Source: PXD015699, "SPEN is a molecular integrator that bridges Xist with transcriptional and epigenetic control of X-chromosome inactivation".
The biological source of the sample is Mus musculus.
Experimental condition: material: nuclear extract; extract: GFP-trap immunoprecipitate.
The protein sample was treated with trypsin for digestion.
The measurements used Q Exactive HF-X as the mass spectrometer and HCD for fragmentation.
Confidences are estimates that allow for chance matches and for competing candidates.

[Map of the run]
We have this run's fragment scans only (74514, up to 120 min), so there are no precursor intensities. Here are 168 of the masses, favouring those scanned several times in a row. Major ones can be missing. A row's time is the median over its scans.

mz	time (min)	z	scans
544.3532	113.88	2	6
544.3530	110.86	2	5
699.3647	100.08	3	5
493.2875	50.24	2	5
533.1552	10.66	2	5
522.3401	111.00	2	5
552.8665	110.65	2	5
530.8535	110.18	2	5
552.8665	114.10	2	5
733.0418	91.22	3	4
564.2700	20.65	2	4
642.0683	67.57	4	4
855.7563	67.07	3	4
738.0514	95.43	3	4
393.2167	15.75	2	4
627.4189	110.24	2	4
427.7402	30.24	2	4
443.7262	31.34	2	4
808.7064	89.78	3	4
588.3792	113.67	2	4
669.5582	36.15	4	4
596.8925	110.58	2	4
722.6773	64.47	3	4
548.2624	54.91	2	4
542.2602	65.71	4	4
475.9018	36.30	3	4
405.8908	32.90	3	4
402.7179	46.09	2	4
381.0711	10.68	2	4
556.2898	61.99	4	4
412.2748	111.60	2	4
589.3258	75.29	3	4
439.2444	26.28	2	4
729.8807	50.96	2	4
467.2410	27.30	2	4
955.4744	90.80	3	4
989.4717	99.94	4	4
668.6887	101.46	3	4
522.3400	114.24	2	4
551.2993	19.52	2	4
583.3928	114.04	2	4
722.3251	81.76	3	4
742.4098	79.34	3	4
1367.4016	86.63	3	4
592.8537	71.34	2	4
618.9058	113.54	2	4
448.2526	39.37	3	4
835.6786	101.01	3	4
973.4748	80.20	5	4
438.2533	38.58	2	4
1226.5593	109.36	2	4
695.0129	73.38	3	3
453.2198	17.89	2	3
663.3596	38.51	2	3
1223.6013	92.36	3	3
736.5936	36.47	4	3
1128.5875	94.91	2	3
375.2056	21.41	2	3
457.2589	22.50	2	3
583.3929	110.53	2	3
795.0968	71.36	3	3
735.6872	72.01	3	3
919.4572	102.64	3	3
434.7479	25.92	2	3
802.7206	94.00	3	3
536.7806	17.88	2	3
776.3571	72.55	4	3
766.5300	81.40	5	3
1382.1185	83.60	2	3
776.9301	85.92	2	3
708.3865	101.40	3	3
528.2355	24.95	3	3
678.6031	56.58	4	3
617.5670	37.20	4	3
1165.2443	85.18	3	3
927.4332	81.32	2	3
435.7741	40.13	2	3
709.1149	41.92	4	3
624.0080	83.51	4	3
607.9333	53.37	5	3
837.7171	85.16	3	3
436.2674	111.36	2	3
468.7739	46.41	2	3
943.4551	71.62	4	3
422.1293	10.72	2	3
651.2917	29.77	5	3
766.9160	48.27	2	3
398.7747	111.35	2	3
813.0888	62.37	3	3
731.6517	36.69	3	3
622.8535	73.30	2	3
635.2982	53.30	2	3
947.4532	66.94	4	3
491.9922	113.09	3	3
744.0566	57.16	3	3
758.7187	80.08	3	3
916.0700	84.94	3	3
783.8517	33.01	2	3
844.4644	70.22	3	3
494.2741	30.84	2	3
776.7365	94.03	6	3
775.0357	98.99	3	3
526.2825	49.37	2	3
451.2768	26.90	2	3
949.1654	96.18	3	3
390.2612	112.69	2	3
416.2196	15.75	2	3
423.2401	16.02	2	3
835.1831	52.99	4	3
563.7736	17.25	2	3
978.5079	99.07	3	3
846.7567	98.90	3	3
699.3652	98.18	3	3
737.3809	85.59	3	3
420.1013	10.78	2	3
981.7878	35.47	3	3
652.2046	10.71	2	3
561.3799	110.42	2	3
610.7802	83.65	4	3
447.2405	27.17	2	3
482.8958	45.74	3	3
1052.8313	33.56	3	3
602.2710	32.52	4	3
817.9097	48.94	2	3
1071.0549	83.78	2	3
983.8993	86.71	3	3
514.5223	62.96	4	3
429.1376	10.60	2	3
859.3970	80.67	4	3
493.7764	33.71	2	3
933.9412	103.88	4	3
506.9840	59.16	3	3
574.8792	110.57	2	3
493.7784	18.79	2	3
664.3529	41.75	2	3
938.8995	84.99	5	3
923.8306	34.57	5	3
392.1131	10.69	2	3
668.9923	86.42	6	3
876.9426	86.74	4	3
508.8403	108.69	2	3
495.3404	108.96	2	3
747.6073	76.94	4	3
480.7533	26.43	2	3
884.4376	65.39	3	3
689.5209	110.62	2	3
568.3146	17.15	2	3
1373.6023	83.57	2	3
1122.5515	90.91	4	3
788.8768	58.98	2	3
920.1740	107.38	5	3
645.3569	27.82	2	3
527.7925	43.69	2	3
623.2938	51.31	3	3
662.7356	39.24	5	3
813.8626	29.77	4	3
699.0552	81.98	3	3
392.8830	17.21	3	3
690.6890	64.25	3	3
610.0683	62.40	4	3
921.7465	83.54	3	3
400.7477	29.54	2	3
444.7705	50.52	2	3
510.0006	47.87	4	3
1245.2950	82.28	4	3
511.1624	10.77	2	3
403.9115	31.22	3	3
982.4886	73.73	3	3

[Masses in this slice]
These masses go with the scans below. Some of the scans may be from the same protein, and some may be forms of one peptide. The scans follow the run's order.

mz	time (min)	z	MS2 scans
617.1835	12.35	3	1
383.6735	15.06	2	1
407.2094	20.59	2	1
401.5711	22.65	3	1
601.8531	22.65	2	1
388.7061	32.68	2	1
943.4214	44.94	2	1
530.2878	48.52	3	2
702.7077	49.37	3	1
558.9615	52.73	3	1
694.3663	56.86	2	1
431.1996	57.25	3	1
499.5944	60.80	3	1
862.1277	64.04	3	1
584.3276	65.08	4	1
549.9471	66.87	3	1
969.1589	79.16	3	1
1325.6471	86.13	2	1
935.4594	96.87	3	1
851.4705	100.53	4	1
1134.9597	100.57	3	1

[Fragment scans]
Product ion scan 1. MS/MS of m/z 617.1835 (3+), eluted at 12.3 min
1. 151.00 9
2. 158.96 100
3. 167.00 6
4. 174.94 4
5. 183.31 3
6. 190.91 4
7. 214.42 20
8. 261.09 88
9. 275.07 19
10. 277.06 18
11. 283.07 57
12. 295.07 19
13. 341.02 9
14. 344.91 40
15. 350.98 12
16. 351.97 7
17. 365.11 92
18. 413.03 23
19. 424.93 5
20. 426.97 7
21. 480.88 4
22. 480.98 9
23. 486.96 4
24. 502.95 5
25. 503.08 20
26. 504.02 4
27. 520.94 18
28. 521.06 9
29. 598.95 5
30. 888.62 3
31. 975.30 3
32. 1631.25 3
Rank 1: unidentified

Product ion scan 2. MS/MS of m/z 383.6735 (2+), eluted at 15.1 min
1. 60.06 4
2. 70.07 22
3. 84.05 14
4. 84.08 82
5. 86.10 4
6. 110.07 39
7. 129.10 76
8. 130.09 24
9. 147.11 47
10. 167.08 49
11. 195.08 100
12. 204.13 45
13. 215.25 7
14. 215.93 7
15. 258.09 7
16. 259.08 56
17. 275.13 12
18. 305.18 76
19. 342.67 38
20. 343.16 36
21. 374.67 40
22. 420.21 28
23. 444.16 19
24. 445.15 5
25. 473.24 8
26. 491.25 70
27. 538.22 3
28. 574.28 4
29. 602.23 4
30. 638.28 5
Rank 1: QM(+15.99)ADTGK
ID confidence: 99%
Annotated peaks: 84.05 [imm Q-NH3]; 84.08 [imm K-NH3]; 129.10 [y1-H2O+]; 130.09 [y1-NH3+]; 147.11 [y1+]; 204.13 [y2+]; 258.09 [b2-H2O+]; 259.08 [b2-NH3+]; 305.18 [y3+]; 374.67 [parent-H2O++]; 420.21 [y4+]; 444.16 [b4-H2O+]; 473.24 [y5-H2O+]; 491.25 [y5+]; 574.28 [y6-CH4SO+]; 602.23 [b6-H2O+]; 638.28 [y6+]

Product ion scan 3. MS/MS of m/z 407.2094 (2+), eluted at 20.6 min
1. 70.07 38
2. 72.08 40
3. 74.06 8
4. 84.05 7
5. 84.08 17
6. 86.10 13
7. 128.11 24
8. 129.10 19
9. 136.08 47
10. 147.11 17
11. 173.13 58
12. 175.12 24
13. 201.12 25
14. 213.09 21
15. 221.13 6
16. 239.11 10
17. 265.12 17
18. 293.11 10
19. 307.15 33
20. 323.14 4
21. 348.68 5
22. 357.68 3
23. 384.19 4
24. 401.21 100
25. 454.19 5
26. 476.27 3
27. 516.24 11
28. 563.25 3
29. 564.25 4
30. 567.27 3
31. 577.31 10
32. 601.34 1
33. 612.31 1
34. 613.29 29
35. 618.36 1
Rank 1: VTPDPER
ID confidence: 98%
Annotated peaks: 70.07 [imm P]; 72.08 [imm V]; 74.06 [imm T]; 84.05 [imm E-H2O]; 173.13 [a2+]; 175.12 [y1+]; 201.12 [b2+]; 213.09 [internal-PD]; 307.15 [y5++]; 384.19 [y3-NH3+]; 401.21 [y3+]; 516.24 [y4+]; 613.29 [y5+]
Another precursor seems to contribute: GHQMLVK, 2+, precursor 406.73. Ions: 147.11 [y1+]; 323.14 [b3+]; 454.19 [b4+]; 567.27 [b5+]; 618.36 [y5+]

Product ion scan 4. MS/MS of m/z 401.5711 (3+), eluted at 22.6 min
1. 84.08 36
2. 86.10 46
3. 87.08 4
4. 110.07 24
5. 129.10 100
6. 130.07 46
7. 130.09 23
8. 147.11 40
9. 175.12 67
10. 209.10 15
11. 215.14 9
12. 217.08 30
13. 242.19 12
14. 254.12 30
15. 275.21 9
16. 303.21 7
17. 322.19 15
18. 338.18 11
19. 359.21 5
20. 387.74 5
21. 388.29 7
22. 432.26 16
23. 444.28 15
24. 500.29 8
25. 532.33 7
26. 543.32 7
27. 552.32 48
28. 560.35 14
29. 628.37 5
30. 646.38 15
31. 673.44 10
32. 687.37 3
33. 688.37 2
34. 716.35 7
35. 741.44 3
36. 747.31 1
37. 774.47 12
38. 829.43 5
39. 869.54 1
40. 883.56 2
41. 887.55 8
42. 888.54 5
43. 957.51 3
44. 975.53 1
Rank 1: VSELKEELKK
ID confidence: 99%
Annotated peaks: 84.08 [imm K-NH3]; 86.10 [imm L/I]; 129.10 [y1-H2O+]; 130.09 [y1-NH3+]; 147.11 [y1+]; 275.21 [y2+]; 387.74 [y6++]; 388.29 [y3+]; 444.28 [y7++]; 500.29 [y8-NH3++]; 543.32 [y9-H2O++]; 552.32 [y9++]; 628.37 [y5-H2O+]; 646.38 [y5+]; 774.47 [y6+]; 869.54 [y7-H2O+]; 887.55 [y7+]
Another precursor seems to contribute: HAIPIIKEKR, 3+, precursor 402.26. Ions: 175.12 [y1+]; 209.10 [b2+]; 303.21 [y2+]; 322.19 [b3+]; 432.26 [y3+]; 532.33 [b5+]; 560.35 [y4+]; 673.44 [y5+]

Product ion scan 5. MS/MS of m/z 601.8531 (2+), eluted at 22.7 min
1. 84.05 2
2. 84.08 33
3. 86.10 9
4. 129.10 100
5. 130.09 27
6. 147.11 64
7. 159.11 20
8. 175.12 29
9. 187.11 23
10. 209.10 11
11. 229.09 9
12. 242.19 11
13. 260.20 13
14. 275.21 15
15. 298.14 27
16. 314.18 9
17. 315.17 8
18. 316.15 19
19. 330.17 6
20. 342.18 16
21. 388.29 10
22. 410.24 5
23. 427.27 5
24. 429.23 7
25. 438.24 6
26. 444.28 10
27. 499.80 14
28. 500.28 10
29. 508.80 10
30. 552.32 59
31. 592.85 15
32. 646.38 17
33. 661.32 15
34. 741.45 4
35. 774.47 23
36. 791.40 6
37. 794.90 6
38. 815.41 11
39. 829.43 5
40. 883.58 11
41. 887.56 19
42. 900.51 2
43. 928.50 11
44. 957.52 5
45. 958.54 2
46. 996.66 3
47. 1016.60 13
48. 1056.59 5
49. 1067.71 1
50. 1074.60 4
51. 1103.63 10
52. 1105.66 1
Same neutral mass as scan 4, at another charge and at about the same time. Shared peaks include scan 4's y1+, y2+, y3+, y5+, y6+, y7+, y7++ and y9++.
Rank 1: VSELKEELKK
ID confidence: 99%
Annotated peaks: 84.05 [imm E-H2O]; 84.08 [imm K-NH3]; 86.10 [imm L/I]; 129.10 [y1-H2O+]; 130.09 [y1-NH3+]; 147.11 [y1+]; 159.11 [a2+]; 187.11 [b2+]; 242.19 [internal-LK]; 275.21 [y2+]; 298.14 [b3-H2O+]; 316.15 [b3+]; 330.17 [internal-SEL]; 388.29 [y3+]; 429.23 [b4+]; 444.28 [y7++]; 499.80 [y8-H2O++]; 508.80 [y8++]; 552.32 [y9++]; 592.85 [parent-H2O++]; 646.38 [y5+]; 774.47 [y6+]; 815.41 [b7+]; 887.56 [y7+]; 928.50 [b8+]; 1016.60 [y8+]; 1056.59 [b9+]; 1103.63 [y9+]

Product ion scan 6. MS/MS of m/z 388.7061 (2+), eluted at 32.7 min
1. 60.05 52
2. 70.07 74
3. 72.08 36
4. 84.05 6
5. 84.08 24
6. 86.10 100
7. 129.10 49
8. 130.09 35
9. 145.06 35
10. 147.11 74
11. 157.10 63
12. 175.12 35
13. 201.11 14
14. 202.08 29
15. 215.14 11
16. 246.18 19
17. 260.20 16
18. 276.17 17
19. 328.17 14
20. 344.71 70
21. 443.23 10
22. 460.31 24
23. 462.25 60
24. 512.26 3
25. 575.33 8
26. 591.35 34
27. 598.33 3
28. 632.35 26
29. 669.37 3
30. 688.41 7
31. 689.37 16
Rank 1: SGGLWTR
ID confidence: 99%
Annotated peaks: 60.05 [a1+]; 86.10 [imm L/I]; 145.06 [b2+]; 175.12 [y1+]; 202.08 [b3+]; 276.17 [y2+]; 462.25 [y3+]; 575.33 [y4+]; 632.35 [y5+]; 689.37 [y6+]

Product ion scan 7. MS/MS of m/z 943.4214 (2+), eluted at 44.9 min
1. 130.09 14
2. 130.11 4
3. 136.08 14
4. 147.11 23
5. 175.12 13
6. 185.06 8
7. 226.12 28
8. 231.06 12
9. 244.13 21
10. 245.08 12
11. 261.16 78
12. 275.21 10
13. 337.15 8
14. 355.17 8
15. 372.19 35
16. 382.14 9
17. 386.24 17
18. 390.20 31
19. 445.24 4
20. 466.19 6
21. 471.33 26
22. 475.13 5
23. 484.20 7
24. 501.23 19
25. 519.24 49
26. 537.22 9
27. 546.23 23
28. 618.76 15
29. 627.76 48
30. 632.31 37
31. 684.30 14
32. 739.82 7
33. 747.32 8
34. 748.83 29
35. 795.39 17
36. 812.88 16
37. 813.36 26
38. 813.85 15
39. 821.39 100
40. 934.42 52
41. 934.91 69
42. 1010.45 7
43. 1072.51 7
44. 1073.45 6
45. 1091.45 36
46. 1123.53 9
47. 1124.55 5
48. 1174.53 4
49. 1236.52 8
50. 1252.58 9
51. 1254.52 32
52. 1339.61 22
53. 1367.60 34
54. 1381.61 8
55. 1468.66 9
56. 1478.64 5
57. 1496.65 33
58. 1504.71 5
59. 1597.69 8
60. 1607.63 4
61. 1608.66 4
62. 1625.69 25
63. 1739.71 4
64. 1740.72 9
Rank 1: EDHGRGYFEYIEENK
ID confidence: 99%
Annotated peaks: 130.09 [y1-NH3+]; 136.08 [imm Y]; 147.11 [y1+]; 244.13 [y2-NH3+]; 245.08 [b2+]; 261.16 [y2+]; 372.19 [y3-H2O+]; 382.14 [b3+]; 390.20 [y3+]; 501.23 [y4-H2O+]; 519.24 [y4+]; 537.22 [b9-H2O++]; 546.23 [b9++]; 618.76 [b10-H2O++]; 627.76 [b10++]; 684.30 [b11++]; 739.82 [b12-H2O++]; 748.83 [b12++]; 795.39 [y6+]; 812.88 [y13-NH3++]; 821.39 [y13++]; 934.42 [parent-H2O++]; 934.91 [parent-NH3++]; 1073.45 [b9-H2O+]; 1091.45 [b9+]; 1236.52 [b10-H2O+]; 1254.52 [b10+]; 1339.61 [a11+]; 1367.60 [b11+]; 1468.66 [a12+]; 1478.64 [b12-H2O+]; 1496.65 [b12+]; 1504.71 [y12+]; 1597.69 [a13+]; 1608.66 [b13-NH3+]; 1625.69 [b13+]

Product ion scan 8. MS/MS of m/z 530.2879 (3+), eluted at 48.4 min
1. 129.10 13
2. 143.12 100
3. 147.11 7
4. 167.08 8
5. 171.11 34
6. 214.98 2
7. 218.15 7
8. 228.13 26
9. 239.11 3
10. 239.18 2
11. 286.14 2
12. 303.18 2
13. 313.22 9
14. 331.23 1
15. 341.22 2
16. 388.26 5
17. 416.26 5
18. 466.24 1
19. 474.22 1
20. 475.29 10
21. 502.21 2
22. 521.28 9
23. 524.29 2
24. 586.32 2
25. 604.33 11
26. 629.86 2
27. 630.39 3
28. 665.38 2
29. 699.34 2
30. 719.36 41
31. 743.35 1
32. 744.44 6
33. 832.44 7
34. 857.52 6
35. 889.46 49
Rank 1: QMADTGKLNTLLQR
ID confidence: 90%
Annotated peaks: 303.18 [y2+]; 416.26 [y3+]; 524.29 [parent-H2O+++]; 629.86 [y11++]; 665.38 [y12++]; 744.44 [y6+]; 857.52 [y7+]
Another precursor seems to contribute: GLGLDESGLAK, 2+, precursor 530.29. Ions: 147.11 [y1+]; 171.11 [b2+]; 218.15 [y2+]; 228.13 [b3+]; 331.23 [y3+]; 341.22 [b4+]; 388.26 [y4+]; 475.29 [y5+]; 604.33 [y6+]; 719.36 [y7+]; 832.44 [y8+]; 889.46 [y9+]

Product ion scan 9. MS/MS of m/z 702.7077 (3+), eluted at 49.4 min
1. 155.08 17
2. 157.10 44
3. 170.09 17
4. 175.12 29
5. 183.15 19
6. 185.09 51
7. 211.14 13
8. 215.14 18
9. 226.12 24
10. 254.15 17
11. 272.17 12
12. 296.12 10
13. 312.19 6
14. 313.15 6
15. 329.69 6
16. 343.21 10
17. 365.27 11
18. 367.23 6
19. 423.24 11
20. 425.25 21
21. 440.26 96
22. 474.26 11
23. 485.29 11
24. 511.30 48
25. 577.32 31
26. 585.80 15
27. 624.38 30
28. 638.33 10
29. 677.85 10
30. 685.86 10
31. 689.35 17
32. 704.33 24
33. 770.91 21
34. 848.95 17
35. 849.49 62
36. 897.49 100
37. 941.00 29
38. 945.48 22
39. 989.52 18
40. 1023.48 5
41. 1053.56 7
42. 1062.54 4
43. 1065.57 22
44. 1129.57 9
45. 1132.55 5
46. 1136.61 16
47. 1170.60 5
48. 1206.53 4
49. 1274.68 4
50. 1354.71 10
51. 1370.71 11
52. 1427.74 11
Rank 1: GAPSPGVLGPHASEPQLAPPAR
ID confidence: 99%
Annotated peaks: 155.08 [internal-PG]; 157.10 [internal-GV]; 175.12 [y1+]; 185.09 [internal-PS]; 226.12 [b3+]; 254.15 [internal-PGV]; 313.15 [b4+]; 343.21 [y3+]; 367.23 [internal-PGVL]; 423.24 [y4-NH3+]; 425.25 [y8++]; 440.26 [y4+]; 511.30 [y5+]; 624.38 [y6+]; 685.86 [y13++]; 770.91 [y15++]; 848.95 [y17++]; 849.49 [y8+]; 897.49 [y18++]; 941.00 [y19++]; 989.52 [y20++]; 1053.56 [parent++]; 1065.57 [y10+]; 1136.61 [y11+]; 1370.71 [y13+]; 1427.74 [y14+]

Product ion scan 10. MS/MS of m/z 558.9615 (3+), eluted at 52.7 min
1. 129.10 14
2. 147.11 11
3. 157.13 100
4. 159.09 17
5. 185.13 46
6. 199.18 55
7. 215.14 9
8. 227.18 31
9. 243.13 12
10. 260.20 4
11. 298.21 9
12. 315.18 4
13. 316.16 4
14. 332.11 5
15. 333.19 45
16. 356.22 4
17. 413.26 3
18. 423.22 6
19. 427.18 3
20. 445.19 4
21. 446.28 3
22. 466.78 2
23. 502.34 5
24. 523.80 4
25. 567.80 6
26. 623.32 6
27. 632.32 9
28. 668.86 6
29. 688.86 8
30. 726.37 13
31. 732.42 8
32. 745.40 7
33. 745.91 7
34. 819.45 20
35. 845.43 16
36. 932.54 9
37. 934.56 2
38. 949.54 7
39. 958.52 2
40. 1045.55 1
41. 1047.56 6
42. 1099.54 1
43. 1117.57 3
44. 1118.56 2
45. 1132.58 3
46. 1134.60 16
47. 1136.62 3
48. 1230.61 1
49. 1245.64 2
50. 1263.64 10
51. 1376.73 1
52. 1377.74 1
Rank 1: ALINMSSLPAQDKMR
ID confidence: 99%
Annotated peaks: 157.13 [a2+]; 185.13 [b2+]; 298.21 [b3+]; 423.22 [y7++]; 623.32 [y11-H2O++]; 632.32 [y11++]; 845.43 [y7+]; 958.52 [y8+]; 1045.55 [y9+]; 1132.58 [y10+]; 1263.64 [y11+]
Another precursor seems to contribute: AILLESDLSTENKLK, 3+, precursor 558.65. Ions: 147.11 [y1+]; 260.20 [y2+]; 502.34 [y4+]; 732.42 [y6+]; 1134.60 [y10+]; 1376.73 [y12+]

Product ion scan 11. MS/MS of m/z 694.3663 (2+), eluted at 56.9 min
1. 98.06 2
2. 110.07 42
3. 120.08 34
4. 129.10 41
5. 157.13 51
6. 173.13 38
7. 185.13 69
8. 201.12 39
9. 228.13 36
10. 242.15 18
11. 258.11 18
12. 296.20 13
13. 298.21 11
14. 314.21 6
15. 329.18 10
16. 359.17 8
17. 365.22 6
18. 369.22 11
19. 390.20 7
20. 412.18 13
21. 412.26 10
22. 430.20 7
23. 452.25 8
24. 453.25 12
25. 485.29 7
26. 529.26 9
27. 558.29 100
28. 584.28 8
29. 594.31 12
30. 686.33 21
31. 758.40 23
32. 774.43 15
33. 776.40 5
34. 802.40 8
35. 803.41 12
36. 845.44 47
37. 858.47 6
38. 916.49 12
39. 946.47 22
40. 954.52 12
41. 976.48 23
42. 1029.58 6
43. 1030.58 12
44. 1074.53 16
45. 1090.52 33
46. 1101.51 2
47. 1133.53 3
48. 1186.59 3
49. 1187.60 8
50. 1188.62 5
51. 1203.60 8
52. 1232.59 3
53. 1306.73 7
Against scan 10, this peptide measures about 287.14 Da lighter. Shared peaks include scan 10's b2+ and b3+. Moved by the same mass: scan 10's y7+ to 558.29 (y5+ here), y9+ to 758.40 (y7+ here), y10+ to 845.44 (y8+ here), y11+ to 976.48 (y9+ here).
Rank 1: ALINMSSLPAQDK
ID confidence: 99%
Annotated peaks: 129.10 [y1-H2O+]; 157.13 [a2+]; 173.13 [internal-SL-CO]; 185.13 [b2+]; 201.12 [internal-SL]; 228.13 [internal-IN]; 298.21 [b3+]; 390.20 [y3+]; 412.18 [internal-PAQD]; 412.26 [b4+]; 558.29 [y5+]; 758.40 [y7+]; 845.44 [y8+]; 976.48 [y9+]; 1090.52 [y10+]; 1203.60 [y11+]

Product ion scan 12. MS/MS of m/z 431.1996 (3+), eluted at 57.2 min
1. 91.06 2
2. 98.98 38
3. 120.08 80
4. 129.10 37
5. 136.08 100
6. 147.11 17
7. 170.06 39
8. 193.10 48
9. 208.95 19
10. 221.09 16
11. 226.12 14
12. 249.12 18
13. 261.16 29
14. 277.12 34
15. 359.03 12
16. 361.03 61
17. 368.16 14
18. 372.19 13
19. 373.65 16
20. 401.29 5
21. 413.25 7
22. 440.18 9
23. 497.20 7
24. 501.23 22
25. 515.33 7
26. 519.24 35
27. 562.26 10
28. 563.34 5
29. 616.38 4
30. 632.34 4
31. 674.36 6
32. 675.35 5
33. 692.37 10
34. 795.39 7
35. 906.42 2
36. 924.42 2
Against scan 7, this peptide measures about 594.25 Da lighter. Recurring here: scan 7's y1+, y2+, y4+ and y6+. Shifted by that mass: scan 7's b9+ to 497.20 (b4+ here).
Rank 1: GYFEYIEENK
ID confidence: 99%
Annotated peaks: 120.08 [imm F]; 129.10 [y1-H2O+]; 136.08 [imm Y]; 147.11 [y1+]; 193.10 [a2+]; 221.09 [b2+]; 249.12 [internal-FE-CO]; 261.16 [y2+]; 277.12 [internal-FE]; 368.16 [b3+]; 372.19 [y3-H2O+]; 440.18 [internal-YFE]; 497.20 [b4+]; 501.23 [y4-H2O+]; 519.24 [y4+]; 795.39 [y6+]; 906.42 [y7-H2O+]; 924.42 [y7+]
Another precursor seems to contribute: RFEELTNLIR, 3+, precursor 430.91. Ions: 401.29 [y3+]; 515.33 [y4+]; 562.26 [b4+]; 616.38 [y5+]; 675.35 [b5+]

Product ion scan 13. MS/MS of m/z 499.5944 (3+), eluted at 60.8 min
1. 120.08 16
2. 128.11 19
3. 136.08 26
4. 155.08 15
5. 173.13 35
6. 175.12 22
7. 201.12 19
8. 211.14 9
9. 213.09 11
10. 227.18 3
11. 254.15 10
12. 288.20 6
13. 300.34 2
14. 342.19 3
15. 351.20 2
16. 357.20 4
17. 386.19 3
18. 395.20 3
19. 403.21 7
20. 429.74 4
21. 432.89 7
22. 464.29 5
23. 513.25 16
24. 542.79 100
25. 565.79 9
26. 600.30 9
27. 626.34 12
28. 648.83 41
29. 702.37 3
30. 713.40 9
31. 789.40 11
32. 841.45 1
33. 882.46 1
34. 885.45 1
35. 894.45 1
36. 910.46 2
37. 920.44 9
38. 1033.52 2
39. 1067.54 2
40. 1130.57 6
Compared with scan 3, the neutral mass is about 683.36 Da heavier. The peaks in common include scan 3's b2+ and y1+. Shifted by that mass, divided by the ion's charge: that scan's y5++ to 648.83 (y10++ here).
Rank 1: VTPDPERWLPMR
ID confidence: 99%
Annotated peaks: 173.13 [a2+]; 175.12 [y1+]; 201.12 [b2+]; 213.09 [internal-PD]; 342.19 [internal-LPM]; 386.19 [y3-NH3+]; 403.21 [y3+]; 429.74 [y6++]; 432.89 [y10+++]; 542.79 [y8++]; 600.30 [y9++]; 648.83 [y10++]; 702.37 [y5+]; 841.45 [y6-NH3+]; 1067.54 [y8-NH3+]
Another precursor seems to contribute: IPGVPIMYLSNHR, 3+, precursor 499.61. Ions: 211.14 [b2+]; 464.29 [b5+]; 513.25 [y4+]; 626.34 [y5+]; 789.40 [y6+]; 920.44 [y7+]; 1033.52 [y8+]; 1130.57 [y9+]

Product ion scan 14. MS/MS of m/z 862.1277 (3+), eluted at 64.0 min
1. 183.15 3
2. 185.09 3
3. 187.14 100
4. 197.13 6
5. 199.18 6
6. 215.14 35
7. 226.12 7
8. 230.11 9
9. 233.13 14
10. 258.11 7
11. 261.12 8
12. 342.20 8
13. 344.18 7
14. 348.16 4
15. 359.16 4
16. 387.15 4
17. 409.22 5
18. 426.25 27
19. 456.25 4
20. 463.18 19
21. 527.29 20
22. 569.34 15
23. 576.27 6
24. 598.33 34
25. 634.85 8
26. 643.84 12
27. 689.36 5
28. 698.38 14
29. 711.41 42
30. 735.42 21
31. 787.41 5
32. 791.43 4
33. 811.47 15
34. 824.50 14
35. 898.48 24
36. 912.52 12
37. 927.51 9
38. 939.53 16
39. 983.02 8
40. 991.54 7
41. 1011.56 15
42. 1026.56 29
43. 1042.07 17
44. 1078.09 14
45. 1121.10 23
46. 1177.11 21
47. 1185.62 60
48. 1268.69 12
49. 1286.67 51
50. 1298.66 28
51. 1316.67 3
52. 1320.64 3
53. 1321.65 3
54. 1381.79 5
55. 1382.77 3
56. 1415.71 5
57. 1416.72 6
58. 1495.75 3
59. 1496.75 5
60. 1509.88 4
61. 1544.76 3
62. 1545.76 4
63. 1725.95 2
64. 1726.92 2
Rank 1: TIESATQQTDKLKELYGQVLYR
ID confidence: 99%
Annotated peaks: 187.14 [a2+]; 197.13 [b2-H2O+]; 215.14 [b2+]; 230.11 [internal-TQ]; 344.18 [b3+]; 634.85 [y10++]; 735.42 [y6+]; 787.41 [b14++]; 898.48 [y7+]; 927.51 [y15++]; 983.02 [y16-NH3++]; 991.54 [y16++]; 1011.56 [y8+]; 1042.07 [y17++]; 1121.10 [y19++]; 1177.11 [y20-NH3++]; 1185.62 [y20++]; 1268.69 [y10+]; 1298.66 [b12-H2O+]; 1316.67 [b12+]; 1381.79 [y11+]; 1509.88 [y12+]; 1725.95 [y14+]

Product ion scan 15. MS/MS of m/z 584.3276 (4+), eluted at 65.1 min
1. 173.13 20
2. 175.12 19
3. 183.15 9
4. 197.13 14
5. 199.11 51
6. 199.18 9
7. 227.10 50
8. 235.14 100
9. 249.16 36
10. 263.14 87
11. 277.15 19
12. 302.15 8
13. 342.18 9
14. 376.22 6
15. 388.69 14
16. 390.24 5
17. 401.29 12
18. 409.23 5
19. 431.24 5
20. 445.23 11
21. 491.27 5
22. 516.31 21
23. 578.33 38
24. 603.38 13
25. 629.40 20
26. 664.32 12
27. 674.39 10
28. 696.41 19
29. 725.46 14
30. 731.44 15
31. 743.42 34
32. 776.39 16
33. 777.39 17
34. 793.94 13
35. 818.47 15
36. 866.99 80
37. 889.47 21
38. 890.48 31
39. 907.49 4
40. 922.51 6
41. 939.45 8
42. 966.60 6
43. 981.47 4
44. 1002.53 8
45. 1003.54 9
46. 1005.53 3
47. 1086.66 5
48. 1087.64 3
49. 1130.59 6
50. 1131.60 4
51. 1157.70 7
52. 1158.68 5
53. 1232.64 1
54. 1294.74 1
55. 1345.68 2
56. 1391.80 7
Rank 1: VYLPEPPFPHAELIQTNKLK
ID confidence: 99%
Annotated peaks: 199.11 [internal-PE-CO]; 227.10 [internal-PE]; 235.14 [a2+]; 249.16 [internal-YL-CO]; 263.14 [b2+]; 277.15 [internal-YL]; 342.18 [internal-PPF]; 376.22 [b3+]; 578.33 [y15+++]; 603.38 [y5+]; 696.41 [y12++]; 731.44 [y6+]; 818.47 [y14++]; 866.99 [y15++]; 922.51 [y16-H2O++]; 1086.66 [y9+]; 1157.70 [y10+]; 1294.74 [y11+]; 1391.80 [y12+]

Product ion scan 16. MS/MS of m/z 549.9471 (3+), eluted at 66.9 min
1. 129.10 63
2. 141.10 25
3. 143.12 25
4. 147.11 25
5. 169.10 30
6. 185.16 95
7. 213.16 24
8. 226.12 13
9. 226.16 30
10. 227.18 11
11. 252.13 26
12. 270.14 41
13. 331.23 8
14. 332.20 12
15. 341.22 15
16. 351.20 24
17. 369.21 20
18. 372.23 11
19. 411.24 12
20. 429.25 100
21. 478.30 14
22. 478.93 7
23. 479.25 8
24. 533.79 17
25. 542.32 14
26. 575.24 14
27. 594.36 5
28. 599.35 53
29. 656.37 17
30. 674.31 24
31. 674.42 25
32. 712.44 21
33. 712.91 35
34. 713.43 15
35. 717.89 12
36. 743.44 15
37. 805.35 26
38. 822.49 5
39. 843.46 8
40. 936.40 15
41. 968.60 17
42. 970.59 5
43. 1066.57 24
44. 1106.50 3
Rank 1: KDCEVVMMIGLPGAGK
ID confidence: 99%
Annotated peaks: 129.10 [y1-H2O+]; 147.11 [y1+]; 226.12 [b2-H2O+]; 332.20 [y4+]; 429.25 [y5+]; 479.25 [y10-NH3++]; 542.32 [y6+]; 575.24 [b5+]; 599.35 [y7+]; 674.31 [b6+]; 712.44 [y8+]; 805.35 [b7+]; 843.46 [y9+]; 936.40 [b8+]; 1106.50 [b10+]

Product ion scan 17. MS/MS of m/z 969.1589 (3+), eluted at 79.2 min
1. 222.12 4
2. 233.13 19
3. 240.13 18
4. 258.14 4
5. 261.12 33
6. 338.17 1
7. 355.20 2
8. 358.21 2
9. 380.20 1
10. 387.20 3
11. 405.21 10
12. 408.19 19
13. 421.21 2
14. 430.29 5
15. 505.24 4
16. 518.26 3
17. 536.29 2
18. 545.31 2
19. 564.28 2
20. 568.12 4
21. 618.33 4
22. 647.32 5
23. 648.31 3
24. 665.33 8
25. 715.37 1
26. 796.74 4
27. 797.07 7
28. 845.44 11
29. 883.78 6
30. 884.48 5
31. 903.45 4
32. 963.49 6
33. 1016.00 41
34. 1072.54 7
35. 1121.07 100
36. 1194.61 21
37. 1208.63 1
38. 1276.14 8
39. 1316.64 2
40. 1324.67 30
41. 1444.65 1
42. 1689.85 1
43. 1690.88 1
Rank 1: EKPYFPIPEDCTFIQNVPLEDRVR
ID confidence: 90%
Annotated peaks: 233.13 [internal-PY-CO]; 240.13 [b2-H2O+]; 258.14 [b2+]; 261.12 [internal-PY]; 338.17 [b3-NH3+]; 355.20 [b3+]; 358.21 [internal-FPI]; 408.19 [internal-PYF]; 430.29 [y3+]; 505.24 [internal-PYFP]; 518.26 [b4+]; 536.29 [internal-KPYF]; 545.31 [y4+]; 618.33 [internal-PYFPI]; 647.32 [b5-H2O+]; 665.33 [b5+]; 845.44 [y14++]; 1016.00 [y17++]; 1072.54 [y18++]; 1121.07 [y19++]; 1194.61 [y20++]; 1208.63 [y10-NH3+]; 1276.14 [y21++]; 1316.64 [b22++]; 1324.67 [y22++]

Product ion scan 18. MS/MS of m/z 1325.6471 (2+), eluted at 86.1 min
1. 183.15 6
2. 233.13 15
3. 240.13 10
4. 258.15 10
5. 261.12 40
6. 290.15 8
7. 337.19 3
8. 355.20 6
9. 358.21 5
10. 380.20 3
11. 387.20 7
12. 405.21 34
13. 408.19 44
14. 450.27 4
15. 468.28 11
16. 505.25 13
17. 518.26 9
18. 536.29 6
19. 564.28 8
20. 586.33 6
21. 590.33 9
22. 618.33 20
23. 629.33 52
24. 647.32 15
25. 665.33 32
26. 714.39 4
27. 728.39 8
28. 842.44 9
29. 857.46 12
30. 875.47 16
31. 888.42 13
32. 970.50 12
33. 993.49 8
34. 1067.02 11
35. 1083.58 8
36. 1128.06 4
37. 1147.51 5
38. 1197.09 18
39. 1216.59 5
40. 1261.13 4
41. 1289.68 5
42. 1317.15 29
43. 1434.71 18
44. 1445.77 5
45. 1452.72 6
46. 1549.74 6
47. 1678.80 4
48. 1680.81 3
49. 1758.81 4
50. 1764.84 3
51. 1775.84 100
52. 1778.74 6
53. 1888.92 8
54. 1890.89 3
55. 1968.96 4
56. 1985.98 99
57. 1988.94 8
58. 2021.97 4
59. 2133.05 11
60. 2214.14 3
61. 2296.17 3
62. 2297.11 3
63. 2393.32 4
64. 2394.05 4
Against scan 17, the neutral mass is about 255.18 Da lighter. The peaks in common include scan 17's b2+, b3+, b4+ and b5+. Moved by the same mass, divided by the ion's charge: scan 17's y4+ to 290.15 (y2+ here), y17++ to 888.42 (y15++ here), y19++ to 993.49 (y17++ here), y20++ to 1067.02 (y18++ here), y22++ to 1197.09 (y20++ here).
Rank 1: EKPYFPIPEDCTFIQNVPLEDR
ID confidence: 99%
Annotated peaks: 233.13 [internal-PY-CO]; 240.13 [b2-H2O+]; 258.15 [b2+]; 261.12 [internal-PY]; 290.15 [y2+]; 337.19 [b3-H2O+]; 355.20 [b3+]; 358.21 [internal-FPI]; 408.19 [internal-PYF]; 505.25 [internal-PYFP]; 518.26 [b4+]; 536.29 [internal-KPYF]; 618.33 [internal-PYFPI]; 629.33 [y5+]; 647.32 [b5-H2O+]; 665.33 [b5+]; 728.39 [y6+]; 842.44 [y7+]; 857.46 [b7-H2O+]; 875.47 [b7+]; 888.42 [y15++]; 970.50 [y8+]; 993.49 [y17++]; 1067.02 [y18++]; 1083.58 [y9+]; 1197.09 [y20++]; 1216.59 [b10+]; 1261.13 [y21++]; 1434.71 [y12+]; 1549.74 [y13+]; 1680.81 [b14+]; 1758.81 [y15-NH3+]; 1775.84 [y15+]; 1888.92 [y16+]; 1985.98 [y17+]; 2021.97 [b17+]; 2133.05 [y18+]

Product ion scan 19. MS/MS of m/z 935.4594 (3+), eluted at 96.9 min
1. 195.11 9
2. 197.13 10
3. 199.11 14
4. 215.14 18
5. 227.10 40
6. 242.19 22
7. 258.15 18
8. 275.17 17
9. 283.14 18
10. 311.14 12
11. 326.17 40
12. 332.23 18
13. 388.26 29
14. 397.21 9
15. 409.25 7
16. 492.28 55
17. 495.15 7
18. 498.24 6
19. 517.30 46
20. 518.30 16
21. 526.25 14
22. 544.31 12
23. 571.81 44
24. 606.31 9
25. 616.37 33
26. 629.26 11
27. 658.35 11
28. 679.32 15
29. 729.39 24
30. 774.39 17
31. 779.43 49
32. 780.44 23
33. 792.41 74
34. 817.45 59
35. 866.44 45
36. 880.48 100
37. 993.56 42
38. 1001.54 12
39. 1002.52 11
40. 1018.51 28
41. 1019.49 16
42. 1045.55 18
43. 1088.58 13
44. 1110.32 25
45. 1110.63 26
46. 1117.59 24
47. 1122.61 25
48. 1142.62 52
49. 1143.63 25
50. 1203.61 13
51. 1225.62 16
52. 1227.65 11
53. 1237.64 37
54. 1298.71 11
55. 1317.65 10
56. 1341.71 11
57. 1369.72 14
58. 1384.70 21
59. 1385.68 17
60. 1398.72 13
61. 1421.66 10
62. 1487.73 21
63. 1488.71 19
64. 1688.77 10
Rank 1: MKGNFTLPEVAECFDEITYVELQK
ID confidence: 99%
Annotated peaks: 197.13 [internal-TL-H2O]; 199.11 [internal-PE-CO]; 215.14 [internal-TL]; 227.10 [internal-PE]; 258.15 [y2-NH3+]; 275.17 [y2+]; 326.17 [internal-PEV]; 388.26 [y3+]; 397.21 [internal-PEVA]; 495.15 [internal-ECFD]; 517.30 [y4+]; 526.25 [internal-PEVAE]; 616.37 [y5+]; 629.26 [internal-PEVAEC]; 679.32 [b6+]; 774.39 [b7-H2O+]; 779.43 [y6+]; 792.41 [b7+]; 880.48 [y7+]; 993.56 [y8+]; 1018.51 [b9+]; 1117.59 [b10+]; 1122.61 [y9+]; 1237.64 [y10+]; 1317.65 [b12+]; 1384.70 [y11+]

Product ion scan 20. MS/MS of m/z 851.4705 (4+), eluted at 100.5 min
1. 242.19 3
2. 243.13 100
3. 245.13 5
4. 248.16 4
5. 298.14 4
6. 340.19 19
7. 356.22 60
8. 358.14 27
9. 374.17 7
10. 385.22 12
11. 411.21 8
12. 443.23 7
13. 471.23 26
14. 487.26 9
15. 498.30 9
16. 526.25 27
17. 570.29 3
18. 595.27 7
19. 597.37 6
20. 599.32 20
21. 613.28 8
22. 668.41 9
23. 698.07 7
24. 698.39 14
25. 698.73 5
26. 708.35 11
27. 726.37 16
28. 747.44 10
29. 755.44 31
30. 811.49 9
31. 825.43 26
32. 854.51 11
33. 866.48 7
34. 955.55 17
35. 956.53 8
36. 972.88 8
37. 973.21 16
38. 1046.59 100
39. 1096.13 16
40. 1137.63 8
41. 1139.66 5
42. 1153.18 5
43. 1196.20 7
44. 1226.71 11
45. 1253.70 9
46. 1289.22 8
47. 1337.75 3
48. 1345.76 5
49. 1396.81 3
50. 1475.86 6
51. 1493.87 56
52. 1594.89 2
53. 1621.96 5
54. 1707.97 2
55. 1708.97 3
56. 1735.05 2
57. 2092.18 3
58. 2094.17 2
Rank 1: IEIMPELADSLVPMEIKPGISLATVSAVLHTK
ID confidence: 99%
Annotated peaks: 242.19 [internal-IK]; 243.13 [b2+]; 245.13 [internal-IM]; 248.16 [y2+]; 340.19 [internal-PEL]; 356.22 [b3+]; 358.14 [internal-MPE]; 374.17 [internal-EIM]; 385.22 [y3+]; 471.23 [internal-EIMP]; 487.26 [b4+]; 498.30 [y4+]; 526.25 [internal-PELAD]; 597.37 [y5+]; 599.32 [internal-PMEIK]; 613.28 [internal-PELADS]; 668.41 [y6+]; 698.07 [y20+++]; 747.44 [y15++]; 755.44 [y7+]; 811.49 [y16++]; 854.51 [y8+]; 955.55 [y9+]; 972.88 [y28+++]; 973.21 [y28+++ isotope]; 1046.59 [y20++]; 1096.13 [y21++]; 1196.20 [y23++]; 1226.71 [y12+]; 1253.70 [y24++]; 1289.22 [y25++]; 1345.76 [y26++]; 1396.81 [y14+]; 1475.86 [y15-H2O+]; 1493.87 [y15+]; 1621.96 [y16+]; 1735.05 [y17+]; 2092.18 [y20+]

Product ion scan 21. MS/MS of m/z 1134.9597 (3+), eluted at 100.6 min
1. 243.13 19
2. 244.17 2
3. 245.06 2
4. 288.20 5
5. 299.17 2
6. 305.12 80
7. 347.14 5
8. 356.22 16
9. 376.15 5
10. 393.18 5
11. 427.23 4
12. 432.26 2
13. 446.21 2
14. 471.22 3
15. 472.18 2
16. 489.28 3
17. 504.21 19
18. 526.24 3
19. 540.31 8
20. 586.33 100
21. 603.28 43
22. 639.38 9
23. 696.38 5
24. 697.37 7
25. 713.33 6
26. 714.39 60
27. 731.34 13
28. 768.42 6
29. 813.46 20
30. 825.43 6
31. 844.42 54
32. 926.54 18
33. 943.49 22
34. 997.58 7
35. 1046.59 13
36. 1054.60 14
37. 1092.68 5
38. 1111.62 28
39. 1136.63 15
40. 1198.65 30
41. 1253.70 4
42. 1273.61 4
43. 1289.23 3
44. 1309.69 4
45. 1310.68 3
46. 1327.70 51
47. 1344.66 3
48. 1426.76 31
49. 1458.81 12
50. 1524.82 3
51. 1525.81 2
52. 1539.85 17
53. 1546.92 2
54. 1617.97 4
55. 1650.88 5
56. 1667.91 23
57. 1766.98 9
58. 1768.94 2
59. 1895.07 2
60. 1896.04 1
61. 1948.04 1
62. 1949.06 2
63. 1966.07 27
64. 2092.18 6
Same neutral mass as scan 20, in a different charge state and at about the same time. The peaks in common include that scan's b2+, b3+, y20+, y20++, y24++ and y25++.
Rank 1: IEIMPELADSLVPMEIKPGISLATVSAVLHTK
ID confidence: 60%
Annotated peaks: 243.13 [b2+]; 356.22 [b3+]; 1046.59 [y20++]; 1253.70 [y24++]; 1289.23 [y25++]; 1458.81 [y28++]; 2092.18 [y20+]

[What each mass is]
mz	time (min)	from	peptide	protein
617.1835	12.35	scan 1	unknown	-
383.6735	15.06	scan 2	QM(+15.99)ADTGK	Hnrnpu
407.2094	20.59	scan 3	VTPDPER	Srp72
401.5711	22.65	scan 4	VSELKEELKK	Hnrnpu
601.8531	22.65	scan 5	VSELKEELKK	Hnrnpu
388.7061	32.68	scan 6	SGGLWTR	Ncbp3
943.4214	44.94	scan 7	EDHGRGYFEYIEENK	Hnrnpu
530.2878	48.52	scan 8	QMADTGKLNTLLQR	Hnrnpu
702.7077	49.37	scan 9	GAPSPGVLGPHASEPQLAPPAR	Pak4
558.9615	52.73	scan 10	ALINMSSLPAQDKMR	Ncbp3
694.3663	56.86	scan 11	ALINMSSLPAQDK	Ncbp3
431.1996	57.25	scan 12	GYFEYIEENK	Hnrnpu
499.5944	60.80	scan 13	VTPDPERWLPMR	Srp72
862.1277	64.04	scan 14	TIESATQQTDKLKELYGQVLYR	Srp72
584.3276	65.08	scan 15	VYLPEPPFPHAELIQTNKLK	Ints9
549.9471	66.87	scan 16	KDCEVVMMIGLPGAGK	Hnrnpu
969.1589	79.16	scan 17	EKPYFPIPEDCTFIQNVPLEDRVR	Hnrnpu
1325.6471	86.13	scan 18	EKPYFPIPEDCTFIQNVPLEDR	Hnrnpu
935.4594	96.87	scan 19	MKGNFTLPEVAECFDEITYVELQK	Hnrnpu
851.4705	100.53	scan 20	IEIMPELADSLVPMEIKPGISLATVSAVLHTK	Ints9
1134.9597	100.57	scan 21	IEIMPELADSLVPMEIKPGISLATVSAVLHTK (uncertain)	Ints9, if the peptide is right

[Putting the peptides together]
- Scans 2, 4, 5, 7, 8, 12, 16, 17, 18 and 19: 9 peptides of Heterogeneous nuclear ribonucleoprotein U (Hnrnpu, Q8VEK3). These scans cover residues 13-22, 227-241, 439-462, 471-486, 521-534 and 612-635 of its 800 residues.
- Scans 3, 13 and 14: 3 peptides of Signal recognition particle subunit SRP72 (Srp72, F8VQC1). These scans cover residues 100-121 and 570-581 of its 671 residues.
- Scans 6, 10 and 11: 3 peptides of Nuclear cap-binding protein subunit 3 (Ncbp3, Q8BZR9). These scans cover residues 174-188 and 537-543 of its 615 residues.
- Scans 15 and 20: 2 peptides of Integrator complex subunit 9 (Ints9, Q8K114). These scans cover residues 355-374 and 516-547 of its 658 residues. Scan 21 may belong here too.